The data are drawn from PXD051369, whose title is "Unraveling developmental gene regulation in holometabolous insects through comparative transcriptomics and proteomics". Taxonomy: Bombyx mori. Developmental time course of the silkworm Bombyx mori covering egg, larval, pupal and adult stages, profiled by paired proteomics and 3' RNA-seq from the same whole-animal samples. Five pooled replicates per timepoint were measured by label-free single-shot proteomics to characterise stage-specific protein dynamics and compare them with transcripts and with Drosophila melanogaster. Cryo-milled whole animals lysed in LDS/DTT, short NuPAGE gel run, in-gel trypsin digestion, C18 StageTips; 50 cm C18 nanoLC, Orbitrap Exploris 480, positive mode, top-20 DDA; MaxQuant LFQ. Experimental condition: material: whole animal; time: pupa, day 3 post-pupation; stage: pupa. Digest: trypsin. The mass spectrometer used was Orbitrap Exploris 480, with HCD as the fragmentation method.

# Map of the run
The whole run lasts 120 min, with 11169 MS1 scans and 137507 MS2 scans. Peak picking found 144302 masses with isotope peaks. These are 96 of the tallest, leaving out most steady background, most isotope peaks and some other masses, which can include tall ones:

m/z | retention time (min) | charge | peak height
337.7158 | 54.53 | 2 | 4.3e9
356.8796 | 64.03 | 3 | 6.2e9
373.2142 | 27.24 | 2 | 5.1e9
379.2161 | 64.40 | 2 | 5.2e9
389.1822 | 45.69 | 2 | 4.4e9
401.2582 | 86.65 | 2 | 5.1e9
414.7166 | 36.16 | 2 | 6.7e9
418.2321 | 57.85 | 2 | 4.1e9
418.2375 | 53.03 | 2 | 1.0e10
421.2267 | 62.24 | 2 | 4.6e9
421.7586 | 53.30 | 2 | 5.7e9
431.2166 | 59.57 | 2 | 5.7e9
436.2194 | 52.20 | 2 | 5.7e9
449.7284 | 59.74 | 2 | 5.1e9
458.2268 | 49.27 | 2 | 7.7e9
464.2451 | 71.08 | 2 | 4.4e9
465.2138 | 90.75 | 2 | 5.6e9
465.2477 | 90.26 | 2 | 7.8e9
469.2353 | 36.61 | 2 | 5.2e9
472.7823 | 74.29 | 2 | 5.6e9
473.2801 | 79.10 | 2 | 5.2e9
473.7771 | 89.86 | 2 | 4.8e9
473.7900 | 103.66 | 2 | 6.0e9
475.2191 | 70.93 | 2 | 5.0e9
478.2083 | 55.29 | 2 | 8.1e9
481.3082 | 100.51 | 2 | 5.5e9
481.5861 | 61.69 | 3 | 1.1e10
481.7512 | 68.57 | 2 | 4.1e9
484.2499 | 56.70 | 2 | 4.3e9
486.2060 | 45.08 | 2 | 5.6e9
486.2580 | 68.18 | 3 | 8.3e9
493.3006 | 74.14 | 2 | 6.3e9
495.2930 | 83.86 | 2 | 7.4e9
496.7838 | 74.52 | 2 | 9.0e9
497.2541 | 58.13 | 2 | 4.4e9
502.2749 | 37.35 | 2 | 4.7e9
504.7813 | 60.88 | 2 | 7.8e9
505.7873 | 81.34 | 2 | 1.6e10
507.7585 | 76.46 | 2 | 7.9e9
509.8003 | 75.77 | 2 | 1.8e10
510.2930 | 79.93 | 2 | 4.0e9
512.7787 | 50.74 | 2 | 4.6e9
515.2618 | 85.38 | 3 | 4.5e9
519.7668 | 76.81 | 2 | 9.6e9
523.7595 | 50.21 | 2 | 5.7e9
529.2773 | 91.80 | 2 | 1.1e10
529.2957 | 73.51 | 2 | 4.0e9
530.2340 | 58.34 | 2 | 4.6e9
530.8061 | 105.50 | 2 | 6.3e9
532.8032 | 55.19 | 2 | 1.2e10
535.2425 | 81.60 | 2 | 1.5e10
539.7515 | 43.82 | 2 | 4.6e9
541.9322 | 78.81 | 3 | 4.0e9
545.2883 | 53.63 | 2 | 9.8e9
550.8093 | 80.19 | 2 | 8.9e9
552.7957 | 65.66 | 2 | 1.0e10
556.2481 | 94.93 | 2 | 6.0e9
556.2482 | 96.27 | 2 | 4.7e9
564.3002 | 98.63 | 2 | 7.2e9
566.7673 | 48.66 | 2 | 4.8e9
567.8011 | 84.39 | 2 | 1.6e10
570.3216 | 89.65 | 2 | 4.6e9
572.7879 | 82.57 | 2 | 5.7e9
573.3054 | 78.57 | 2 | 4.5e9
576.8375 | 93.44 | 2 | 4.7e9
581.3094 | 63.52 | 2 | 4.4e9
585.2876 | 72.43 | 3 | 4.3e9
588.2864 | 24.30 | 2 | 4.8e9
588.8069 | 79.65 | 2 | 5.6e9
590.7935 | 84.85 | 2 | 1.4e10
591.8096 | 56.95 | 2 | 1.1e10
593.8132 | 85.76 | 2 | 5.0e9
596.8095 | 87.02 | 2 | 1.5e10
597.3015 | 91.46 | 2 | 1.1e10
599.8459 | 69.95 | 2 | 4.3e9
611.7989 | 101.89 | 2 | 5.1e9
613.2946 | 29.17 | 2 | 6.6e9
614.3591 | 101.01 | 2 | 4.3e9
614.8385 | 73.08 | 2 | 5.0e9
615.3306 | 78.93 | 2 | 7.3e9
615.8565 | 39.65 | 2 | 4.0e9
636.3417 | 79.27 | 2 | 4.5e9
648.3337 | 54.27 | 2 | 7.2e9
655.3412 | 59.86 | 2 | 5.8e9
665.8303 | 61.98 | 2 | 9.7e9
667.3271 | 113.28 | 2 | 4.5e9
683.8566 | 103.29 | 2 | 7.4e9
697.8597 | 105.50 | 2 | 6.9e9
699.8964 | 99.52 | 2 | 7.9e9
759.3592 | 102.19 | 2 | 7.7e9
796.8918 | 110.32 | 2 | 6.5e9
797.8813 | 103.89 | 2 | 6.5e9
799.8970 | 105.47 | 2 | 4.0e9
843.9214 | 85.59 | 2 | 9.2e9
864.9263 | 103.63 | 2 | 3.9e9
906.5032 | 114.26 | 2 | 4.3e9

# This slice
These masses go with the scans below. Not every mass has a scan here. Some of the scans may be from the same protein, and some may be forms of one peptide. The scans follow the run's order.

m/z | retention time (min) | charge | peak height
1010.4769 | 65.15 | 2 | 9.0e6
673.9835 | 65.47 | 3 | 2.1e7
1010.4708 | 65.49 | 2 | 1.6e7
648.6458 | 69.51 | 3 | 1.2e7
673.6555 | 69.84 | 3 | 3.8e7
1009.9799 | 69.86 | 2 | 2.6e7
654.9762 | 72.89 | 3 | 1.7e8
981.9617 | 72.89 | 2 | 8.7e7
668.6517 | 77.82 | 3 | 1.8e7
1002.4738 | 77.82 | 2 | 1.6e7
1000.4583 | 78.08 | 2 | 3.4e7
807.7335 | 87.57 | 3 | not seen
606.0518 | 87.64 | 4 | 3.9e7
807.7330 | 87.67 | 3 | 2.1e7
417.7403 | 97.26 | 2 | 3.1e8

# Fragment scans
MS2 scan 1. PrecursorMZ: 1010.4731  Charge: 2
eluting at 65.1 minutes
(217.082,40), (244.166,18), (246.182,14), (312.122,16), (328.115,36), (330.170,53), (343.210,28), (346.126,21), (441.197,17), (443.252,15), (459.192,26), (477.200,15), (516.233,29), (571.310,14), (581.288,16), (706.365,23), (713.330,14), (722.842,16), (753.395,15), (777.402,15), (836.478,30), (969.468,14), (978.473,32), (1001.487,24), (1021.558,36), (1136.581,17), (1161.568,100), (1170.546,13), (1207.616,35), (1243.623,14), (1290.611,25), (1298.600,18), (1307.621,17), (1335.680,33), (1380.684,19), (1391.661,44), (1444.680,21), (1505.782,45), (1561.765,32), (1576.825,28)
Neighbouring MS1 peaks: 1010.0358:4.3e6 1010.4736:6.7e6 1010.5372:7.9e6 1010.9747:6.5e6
ID: (ac)-GETFVHTNELQM(ox)EEAVK
Reliability: 30%
From: Sex-specific storage-protein 1 (SP1, P09179), if the peptide is right
Explained peaks: {"y(2)": 246.182, "y(11)": 1307.621, "y(12)": 1444.680, "y(12) 2+": 722.842, "b(4)": 477.200, "b(6)": 713.330, "b(10)": 1170.546, "b(11)": 1298.600, "y(11)-CH4SO": 1243.623, "y(12)-CH4SO": 1380.684, "b(3)-H2O": 312.122, "b(4)-H2O": 459.192, "parent-CH4SO 2+": 978.473}

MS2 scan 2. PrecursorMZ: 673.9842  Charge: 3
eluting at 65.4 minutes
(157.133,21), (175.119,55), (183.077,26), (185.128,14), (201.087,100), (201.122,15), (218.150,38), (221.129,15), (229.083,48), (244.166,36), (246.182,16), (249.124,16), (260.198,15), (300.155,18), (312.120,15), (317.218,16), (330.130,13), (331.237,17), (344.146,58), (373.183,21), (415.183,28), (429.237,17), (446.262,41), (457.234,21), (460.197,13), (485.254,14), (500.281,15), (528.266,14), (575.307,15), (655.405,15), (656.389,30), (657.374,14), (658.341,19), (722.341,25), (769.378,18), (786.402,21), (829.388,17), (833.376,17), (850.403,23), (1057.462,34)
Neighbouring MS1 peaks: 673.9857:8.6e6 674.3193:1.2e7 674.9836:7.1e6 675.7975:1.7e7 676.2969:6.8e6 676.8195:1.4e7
ID: (ac)-GETFVHTNELQM(ox)EEAVK
Reliability: 85%
From: Sex-specific storage-protein 1 (SP1, P09179)
Explained peaks: {"y(2)": 246.182, "y(3)": 317.218, "y(4)": 446.262, "y(5)": 575.307, "y(6)": 722.341, "y(7)": 850.403, "b(2)": 229.083, "b(3)": 330.130, "b(9)": 1057.462, "y(4)-NH3": 429.237, "y(6)-CH4SO": 658.341, "y(7)-CH4SO": 786.402, "y(7)-NH3": 833.376, "b(3)-H2O": 312.120, "a(2)": 201.087, "int. EAV": 300.155, "int. TFVH": 485.254}

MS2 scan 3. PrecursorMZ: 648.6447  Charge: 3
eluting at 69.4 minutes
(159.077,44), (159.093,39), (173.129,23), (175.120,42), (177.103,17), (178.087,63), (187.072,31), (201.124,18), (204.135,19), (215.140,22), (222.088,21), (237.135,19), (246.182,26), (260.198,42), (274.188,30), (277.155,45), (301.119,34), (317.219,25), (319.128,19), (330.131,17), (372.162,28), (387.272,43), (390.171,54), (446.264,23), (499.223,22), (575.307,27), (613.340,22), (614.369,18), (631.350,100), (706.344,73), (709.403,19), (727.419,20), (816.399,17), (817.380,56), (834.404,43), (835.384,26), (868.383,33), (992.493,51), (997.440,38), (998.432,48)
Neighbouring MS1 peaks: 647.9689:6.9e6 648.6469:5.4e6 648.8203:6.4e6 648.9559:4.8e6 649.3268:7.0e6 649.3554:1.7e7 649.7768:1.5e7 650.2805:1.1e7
ID: GETFVHT(-h2o)NELQMEEAVK
Reliability: 40%
Could also be: GET(-h2o)FVHTNELQMEEAVK (35%); GETFVHTNE(-h2o)LQMEEAVK (10%)
From: Sex-specific storage-protein 1 (SP1, P09179)
Explained peaks for the leading candidate: {"y(2)": 246.182, "y(3)": 317.219, "y(4)": 446.264, "y(5)": 575.307, "y(6)": 706.344, "y(7)": 834.404, "b(2)": 187.072, "b(9)": 997.440, "b(9) 2+": 499.223, "y(7)-H2O": 816.399, "y(7)-NH3": 817.380, "a(2)": 159.077, "int. EEA": 330.131}

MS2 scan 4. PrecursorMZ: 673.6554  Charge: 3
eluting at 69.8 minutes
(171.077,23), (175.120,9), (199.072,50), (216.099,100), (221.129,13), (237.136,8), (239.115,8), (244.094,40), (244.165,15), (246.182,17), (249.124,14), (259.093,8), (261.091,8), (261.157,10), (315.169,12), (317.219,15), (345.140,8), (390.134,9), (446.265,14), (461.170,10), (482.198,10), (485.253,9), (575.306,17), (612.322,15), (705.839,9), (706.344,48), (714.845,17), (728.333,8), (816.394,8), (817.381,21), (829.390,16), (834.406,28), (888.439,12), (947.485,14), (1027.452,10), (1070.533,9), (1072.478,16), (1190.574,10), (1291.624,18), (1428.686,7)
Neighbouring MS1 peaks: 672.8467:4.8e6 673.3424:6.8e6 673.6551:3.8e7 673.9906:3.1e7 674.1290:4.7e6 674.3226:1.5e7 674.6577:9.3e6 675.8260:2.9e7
Relative to scan 2, the neutral mass is about 0.99 Da lighter. Shared peaks include scan 2's y(2), y(3), y(4) and y(5).
ID: (cam)-GETFVHTNELQMEEAVK
Reliability: 65%
Could also be: GE(cam)TFVHTNELQMEEAVK (10%)
From: Sex-specific storage-protein 1 (SP1, P09179), if the peptide is right
Explained peaks for the leading candidate: {"y(2)": 246.182, "y(3)": 317.219, "y(4)": 446.265, "y(5)": 575.306, "y(6)": 706.344, "y(7)": 834.406, "y(8)": 947.485, "y(10)": 1190.574, "y(11)": 1291.624, "y(12)": 1428.686, "y(12) 2+": 714.845, "y(15) 2+": 888.439, "b(2)": 244.094, "b(3)": 345.140, "b(6)": 728.333, "b(7)": 829.390, "b(9)": 1072.478, "y(7)-H2O": 816.394, "y(7)-NH3": 817.381, "y(12)-H2O 2+": 705.839, "a(2)": 216.099, "int. TF-CO": 221.129, "int. VH": 237.136, "int. HT": 239.115, "int. TF": 249.124, "int. EE": 259.093, "int. ME": 261.091, "int. MEE": 390.134, "int. MEEA": 461.170, "int. HTNE": 482.198, "int. TFVH": 485.253}

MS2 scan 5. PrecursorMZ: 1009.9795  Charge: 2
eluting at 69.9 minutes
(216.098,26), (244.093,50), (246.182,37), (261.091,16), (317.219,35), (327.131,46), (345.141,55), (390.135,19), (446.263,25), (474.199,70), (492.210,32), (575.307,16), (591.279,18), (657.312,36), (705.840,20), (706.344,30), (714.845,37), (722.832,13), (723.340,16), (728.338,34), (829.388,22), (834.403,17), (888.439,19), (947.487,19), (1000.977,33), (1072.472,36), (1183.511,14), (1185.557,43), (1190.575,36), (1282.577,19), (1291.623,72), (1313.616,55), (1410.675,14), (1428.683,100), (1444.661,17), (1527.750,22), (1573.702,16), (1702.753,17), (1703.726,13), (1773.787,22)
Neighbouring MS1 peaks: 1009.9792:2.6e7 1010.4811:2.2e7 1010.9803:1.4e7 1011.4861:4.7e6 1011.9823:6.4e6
Against scan 2, this peptide measures about 0.99 Da lighter. Recurring here: scan 2's y(2), y(3), y(4) and y(5).
ID: (cam)-GETFVHTNELQMEEAVK
Reliability: 50%
Could also be: GE(cam)TFVHTNELQMEEAVK (20%)
From: Sex-specific storage-protein 1 (SP1, P09179), if the peptide is right
Explained peaks for the leading candidate: {"y(2)": 246.182, "y(3)": 317.219, "y(4)": 446.263, "y(5)": 575.307, "y(6)": 706.344, "y(7)": 834.403, "y(8)": 947.487, "y(10)": 1190.575, "y(11)": 1291.623, "y(12)": 1428.683, "y(12) 2+": 714.845, "y(13)": 1527.750, "y(15) 2+": 888.439, "b(2)": 244.093, "b(3)": 345.141, "b(4)": 492.210, "b(5)": 591.279, "b(6)": 728.338, "b(7)": 829.388, "b(9)": 1072.472, "b(10)": 1185.557, "b(11)": 1313.616, "b(11) 2+": 657.312, "b(12)": 1444.661, "b(12) 2+": 722.832, "b(13)": 1573.702, "b(14)": 1702.753, "b(15)": 1773.787, "y(12)-H2O": 1410.675, "y(12)-H2O 2+": 705.840, "b(3)-H2O": 327.131, "b(4)-H2O": 474.199, "a(2)": 216.098, "parent-H2O 2+": 1000.977, "int. ME": 261.091, "int. MEE": 390.135}

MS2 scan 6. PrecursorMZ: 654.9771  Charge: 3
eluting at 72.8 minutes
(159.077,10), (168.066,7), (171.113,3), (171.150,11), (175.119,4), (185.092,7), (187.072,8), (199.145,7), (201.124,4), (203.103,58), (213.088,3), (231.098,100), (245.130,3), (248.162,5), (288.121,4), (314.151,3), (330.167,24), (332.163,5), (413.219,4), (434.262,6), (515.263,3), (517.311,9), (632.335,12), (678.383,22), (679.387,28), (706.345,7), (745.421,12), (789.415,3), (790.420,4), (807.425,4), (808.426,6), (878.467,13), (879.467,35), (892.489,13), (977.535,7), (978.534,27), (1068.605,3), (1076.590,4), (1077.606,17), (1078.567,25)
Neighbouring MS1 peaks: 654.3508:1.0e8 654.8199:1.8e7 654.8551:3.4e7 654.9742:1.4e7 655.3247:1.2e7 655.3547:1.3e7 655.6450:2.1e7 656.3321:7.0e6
ID: unassigned

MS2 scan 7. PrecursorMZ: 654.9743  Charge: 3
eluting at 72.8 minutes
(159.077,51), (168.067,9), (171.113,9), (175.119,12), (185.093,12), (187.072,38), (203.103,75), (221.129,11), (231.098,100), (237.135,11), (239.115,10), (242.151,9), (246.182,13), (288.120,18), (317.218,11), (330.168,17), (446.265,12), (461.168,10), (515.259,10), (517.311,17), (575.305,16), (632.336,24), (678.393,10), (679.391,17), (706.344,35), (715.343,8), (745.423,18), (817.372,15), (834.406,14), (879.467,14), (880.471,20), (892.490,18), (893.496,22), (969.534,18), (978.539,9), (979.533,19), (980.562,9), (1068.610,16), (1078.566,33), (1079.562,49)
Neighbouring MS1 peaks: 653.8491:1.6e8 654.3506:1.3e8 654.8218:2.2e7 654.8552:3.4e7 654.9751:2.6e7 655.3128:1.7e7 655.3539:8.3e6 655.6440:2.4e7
Compared with scan 2, this peptide measures about 57.03 Da lighter. Recurring here: scan 2's y(2), y(3), y(4) and y(5).
ID: GETFVHTN(deam)ELQMEEAVK
Reliability: 90%
From: Sex-specific storage-protein 1 (SP1, P09179)
Explained peaks: {"y(2)": 246.182, "y(3)": 317.218, "y(4)": 446.265, "y(5)": 575.305, "y(6)": 706.344, "y(7)": 834.406, "y(12) 2+": 715.343, "b(2)": 187.072, "b(3)": 288.120, "y(7)-NH3": 817.372, "a(2)": 159.077, "int. MEEA": 461.168}

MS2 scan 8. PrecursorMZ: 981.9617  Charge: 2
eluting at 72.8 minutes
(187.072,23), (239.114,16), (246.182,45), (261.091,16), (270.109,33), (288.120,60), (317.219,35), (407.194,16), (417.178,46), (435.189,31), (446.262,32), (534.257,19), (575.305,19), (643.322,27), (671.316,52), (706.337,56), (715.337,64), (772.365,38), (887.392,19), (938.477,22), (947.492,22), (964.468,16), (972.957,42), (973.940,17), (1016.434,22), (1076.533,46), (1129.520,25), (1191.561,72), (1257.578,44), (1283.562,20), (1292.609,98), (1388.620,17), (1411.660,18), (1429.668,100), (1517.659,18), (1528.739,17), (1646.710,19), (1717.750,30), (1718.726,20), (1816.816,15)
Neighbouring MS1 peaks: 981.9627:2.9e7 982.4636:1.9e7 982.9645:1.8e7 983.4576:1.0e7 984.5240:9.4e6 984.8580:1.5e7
The same neutral mass as scan 7, in a different charge state and at about the same time. The peaks in common include scan 7's b(2), b(3), y(2), y(3), y(4), y(5) and y(12) 2+.
ID: GETFVHTN(deam)ELQMEEAVK
Reliability: 99%
From: Sex-specific storage-protein 1 (SP1, P09179)
Explained peaks: {"y(2)": 246.182, "y(3)": 317.219, "y(4)": 446.262, "y(5)": 575.305, "y(8)": 947.492, "y(9)": 1076.533, "y(10)": 1191.561, "y(11)": 1292.609, "y(12)": 1429.668, "y(12) 2+": 715.337, "y(13)": 1528.739, "b(2)": 187.072, "b(3)": 288.120, "b(4)": 435.189, "b(5)": 534.257, "b(6)": 671.316, "b(7)": 772.365, "b(8)": 887.392, "b(9)": 1016.434, "b(10)": 1129.520, "b(11)": 1257.578, "b(12)": 1388.620, "b(13)": 1517.659, "b(14)": 1646.710, "b(15)": 1717.750, "b(16)": 1816.816, "y(12)-H2O": 1411.660, "b(3)-H2O": 270.109, "b(4)-H2O": 417.178, "a(4)": 407.194, "a(6)": 643.322, "parent-H2O 2+": 972.957, "int. HT": 239.114, "int. ME": 261.091}

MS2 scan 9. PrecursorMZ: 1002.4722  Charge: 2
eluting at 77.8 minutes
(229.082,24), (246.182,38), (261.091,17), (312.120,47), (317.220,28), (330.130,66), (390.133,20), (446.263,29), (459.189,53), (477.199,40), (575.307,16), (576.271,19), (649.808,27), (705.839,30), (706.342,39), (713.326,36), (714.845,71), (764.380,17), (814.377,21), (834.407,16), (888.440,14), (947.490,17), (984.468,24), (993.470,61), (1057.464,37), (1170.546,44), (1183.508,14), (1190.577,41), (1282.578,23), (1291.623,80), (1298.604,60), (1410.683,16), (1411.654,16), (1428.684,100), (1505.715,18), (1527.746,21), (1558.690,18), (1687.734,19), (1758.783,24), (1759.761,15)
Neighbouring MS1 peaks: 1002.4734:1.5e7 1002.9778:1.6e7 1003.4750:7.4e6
Compared with scan 2, this peptide measures about 16.00 Da lighter. Recurring here: scan 2's b(2), b(3), b(9), y(2), y(3), y(4) and y(5). Shifted by that mass: that scan's y(6) to 706.342, y(7) to 834.407.
ID: (ac)-GETFVHTNELQMEEAVK
Reliability: 85%
From: Sex-specific storage-protein 1 (SP1, P09179)
Explained peaks: {"y(2)": 246.182, "y(3)": 317.220, "y(4)": 446.263, "y(5)": 575.307, "y(6)": 706.342, "y(7)": 834.407, "y(8)": 947.490, "y(10)": 1190.577, "y(11)": 1291.623, "y(12)": 1428.684, "y(12) 2+": 714.845, "y(13)": 1527.746, "y(13) 2+": 764.380, "y(15) 2+": 888.440, "b(2)": 229.082, "b(3)": 330.130, "b(4)": 477.199, "b(5)": 576.271, "b(6)": 713.326, "b(7)": 814.377, "b(9)": 1057.464, "b(10)": 1170.546, "b(11)": 1298.604, "b(11) 2+": 649.808, "b(13)": 1558.690, "b(14)": 1687.734, "b(15)": 1758.783, "y(12)-H2O": 1410.683, "y(12)-H2O 2+": 705.839, "b(3)-H2O": 312.120, "b(4)-H2O": 459.189, "parent-H2O 2+": 993.470, "int. ME": 261.091, "int. MEE": 390.133}

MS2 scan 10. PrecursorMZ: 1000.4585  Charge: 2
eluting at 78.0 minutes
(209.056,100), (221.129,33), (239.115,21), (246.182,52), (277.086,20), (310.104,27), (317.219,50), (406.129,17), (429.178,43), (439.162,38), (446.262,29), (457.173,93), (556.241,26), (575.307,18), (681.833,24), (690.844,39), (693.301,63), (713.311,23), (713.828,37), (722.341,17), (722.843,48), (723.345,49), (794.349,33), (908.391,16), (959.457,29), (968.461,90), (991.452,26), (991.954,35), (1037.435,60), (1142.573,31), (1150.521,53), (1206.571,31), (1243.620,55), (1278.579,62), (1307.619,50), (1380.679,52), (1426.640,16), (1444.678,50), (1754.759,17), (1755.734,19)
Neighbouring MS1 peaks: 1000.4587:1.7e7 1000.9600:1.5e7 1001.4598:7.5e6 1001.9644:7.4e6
Compared with scan 2, the neutral mass is about 20.03 Da lighter. Shared peaks include scan 2's y(2), y(3), y(4), y(5) and y(6). Moved by the same mass: that scan's b(2) to 209.056, b(3) to 310.104, b(9) to 1037.435.
ID: GETFVHTNELQM(ox)EEAVK and a sodium ion in place of a proton (+21.982 Da), position not fixed by the fragments
Reliability: 90%
From: Sex-specific storage-protein 1 (SP1, P09179)
Explained peaks: {"y(2)": 246.182, "y(3)": 317.219, "y(4)": 446.262, "y(5)": 575.307, "y(6)": 722.341, "y(10)": 1206.571, "y(11)": 1307.619, "y(12)": 1444.678, "y(12) 2+": 722.843, "b(2)": 209.056, "b(3)": 310.104, "b(4)": 457.173, "b(5)": 556.241, "b(6)": 693.301, "b(7)": 794.349, "b(8)": 908.391, "b(9)": 1037.435, "b(10)": 1150.521, "b(11)": 1278.579, "b(12) 2+": 713.311, "y(10)-CH4SO": 1142.573, "y(11)-CH4SO": 1243.620, "y(12)-CH4SO": 1380.679, "y(12)-CH4SO 2+": 690.844, "b(4)-H2O": 439.162, "a(4)": 429.178, "parent-CH4SO 2+": 968.461, "parent-H2O 2+": 991.452, "parent-NH3 2+": 991.954, "int. HT": 239.115, "int. M(ox)E": 277.086, "int. M(ox)EE": 406.129, "y(12) 2+ 13C": 723.345}

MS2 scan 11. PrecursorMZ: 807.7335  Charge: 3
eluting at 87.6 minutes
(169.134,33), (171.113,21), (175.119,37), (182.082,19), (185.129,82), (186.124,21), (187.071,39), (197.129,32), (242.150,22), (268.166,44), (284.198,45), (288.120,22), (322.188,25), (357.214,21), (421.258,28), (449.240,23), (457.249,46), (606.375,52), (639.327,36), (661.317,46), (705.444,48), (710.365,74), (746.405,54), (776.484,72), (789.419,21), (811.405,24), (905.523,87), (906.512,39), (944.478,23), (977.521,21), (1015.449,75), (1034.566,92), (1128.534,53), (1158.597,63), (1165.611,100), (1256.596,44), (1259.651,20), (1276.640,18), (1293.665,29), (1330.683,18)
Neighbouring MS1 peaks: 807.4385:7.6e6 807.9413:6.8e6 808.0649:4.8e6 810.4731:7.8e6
Relative to scan 8, this peptide measures about 458.27 Da heavier. Recurring here: scan 8's b(2) and b(3). Shifted by that mass, divided by the ion's charge: scan 8's y(12) 2+ to 944.478 (y(15) 2+ here).
ID: GETFVHTNELQMEEAVK(cam)VFR
Reliability: 90%
From: Sex-specific storage-protein 1 (SP1, P09179)
Explained peaks: {"y(1)": 175.119, "y(2)": 322.188, "y(3)": 421.258, "y(4)": 606.375, "y(5)": 705.444, "y(6)": 776.484, "y(7)": 905.523, "y(8)": 1034.566, "y(9)": 1165.611, "y(10)": 1293.665, "y(15) 2+": 944.478, "b(2)": 187.071, "b(3)": 288.120, "b(9)": 1015.449, "b(10)": 1128.534, "b(11)": 1256.596, "y(10)-NH3": 1276.640, "int. AV": 171.113, "int. LQ": 242.150}

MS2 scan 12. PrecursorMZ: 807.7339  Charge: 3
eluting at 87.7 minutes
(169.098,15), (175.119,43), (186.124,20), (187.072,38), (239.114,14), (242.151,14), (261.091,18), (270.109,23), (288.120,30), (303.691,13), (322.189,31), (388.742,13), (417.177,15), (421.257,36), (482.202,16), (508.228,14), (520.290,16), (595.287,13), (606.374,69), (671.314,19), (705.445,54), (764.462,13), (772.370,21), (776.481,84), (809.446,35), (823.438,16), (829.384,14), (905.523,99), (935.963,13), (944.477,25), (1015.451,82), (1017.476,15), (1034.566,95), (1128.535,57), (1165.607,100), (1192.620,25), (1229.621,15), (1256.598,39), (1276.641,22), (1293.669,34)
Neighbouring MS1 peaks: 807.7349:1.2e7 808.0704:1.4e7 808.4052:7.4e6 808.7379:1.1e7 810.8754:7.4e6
The same precursor as scan 11 and at about the same time. Recurring here: scan 11's y(4), y(5), y(6), y(7), y(8), y(9), y(10) and y(15) 2+.
ID: GETFVHTNELQMEEAVK(cam)VFR
Reliability: 90%
From: Sex-specific storage-protein 1 (SP1, P09179)
Explained peaks: {"y(1)": 175.119, "y(2)": 322.189, "y(3)": 421.257, "y(4)": 606.374, "y(4) 2+": 303.691, "y(5)": 705.445, "y(6)": 776.481, "y(6) 2+": 388.742, "y(7)": 905.523, "y(8)": 1034.566, "y(9)": 1165.607, "y(10)": 1293.669, "y(15) 2+": 944.477, "b(2)": 187.072, "b(3)": 288.120, "b(6)": 671.314, "b(7)": 772.370, "b(9)": 1015.451, "b(9) 2+": 508.228, "b(10)": 1128.535, "b(11)": 1256.598, "y(10)-NH3": 1276.641, "y(15)-NH3 2+": 935.963, "b(3)-H2O": 270.109, "b(4)-H2O": 417.177, "int. HT": 239.114, "int. LQ": 242.151, "int. ME": 261.091, "int. HTNE": 482.202}

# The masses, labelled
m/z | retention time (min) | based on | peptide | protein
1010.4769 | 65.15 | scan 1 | (ac)-GETFVHTNELQM(ox)EEAVK (only a guess) | SP1, if the peptide is right
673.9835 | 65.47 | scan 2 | (ac)-GETFVHTNELQM(ox)EEAVK | SP1
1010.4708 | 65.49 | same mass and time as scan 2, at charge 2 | (ac)-GETFVHTNELQM(ox)EEAVK | SP1
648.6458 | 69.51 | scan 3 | GETFVHT(-h2o)NELQMEEAVK (site uncertain) | SP1
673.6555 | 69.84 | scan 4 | (cam)-GETFVHTNELQMEEAVK (uncertain) | SP1, if the peptide is right
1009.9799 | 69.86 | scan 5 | (cam)-GETFVHTNELQMEEAVK (uncertain) | SP1, if the peptide is right
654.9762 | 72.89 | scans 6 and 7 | GETFVHTN(deam)ELQMEEAVK | SP1
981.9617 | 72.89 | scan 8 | GETFVHTN(deam)ELQMEEAVK | SP1
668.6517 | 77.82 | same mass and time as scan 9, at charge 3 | (ac)-GETFVHTNELQMEEAVK | SP1
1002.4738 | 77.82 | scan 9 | (ac)-GETFVHTNELQMEEAVK | SP1
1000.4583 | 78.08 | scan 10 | GETFVHTNELQM(ox)EEAVK with a sodium ion in place of a proton (+21.982 Da) (unlocalised) | SP1
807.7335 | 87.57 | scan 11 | GETFVHTNELQMEEAVK(cam)VFR | SP1
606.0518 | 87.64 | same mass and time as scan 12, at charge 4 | GETFVHTNELQMEEAVK(cam)VFR | SP1
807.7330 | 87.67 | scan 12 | GETFVHTNELQMEEAVK(cam)VFR | SP1
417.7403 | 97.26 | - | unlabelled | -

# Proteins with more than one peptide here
- Scans 2, 3, 7, 8, 9, 10, 11 and 12: 2 peptides of Sex-specific storage-protein 1 (SP1, P09179). These scans cover residues 97-116 of its 747 residues. Scans 1, 4 and 5 may belong here too.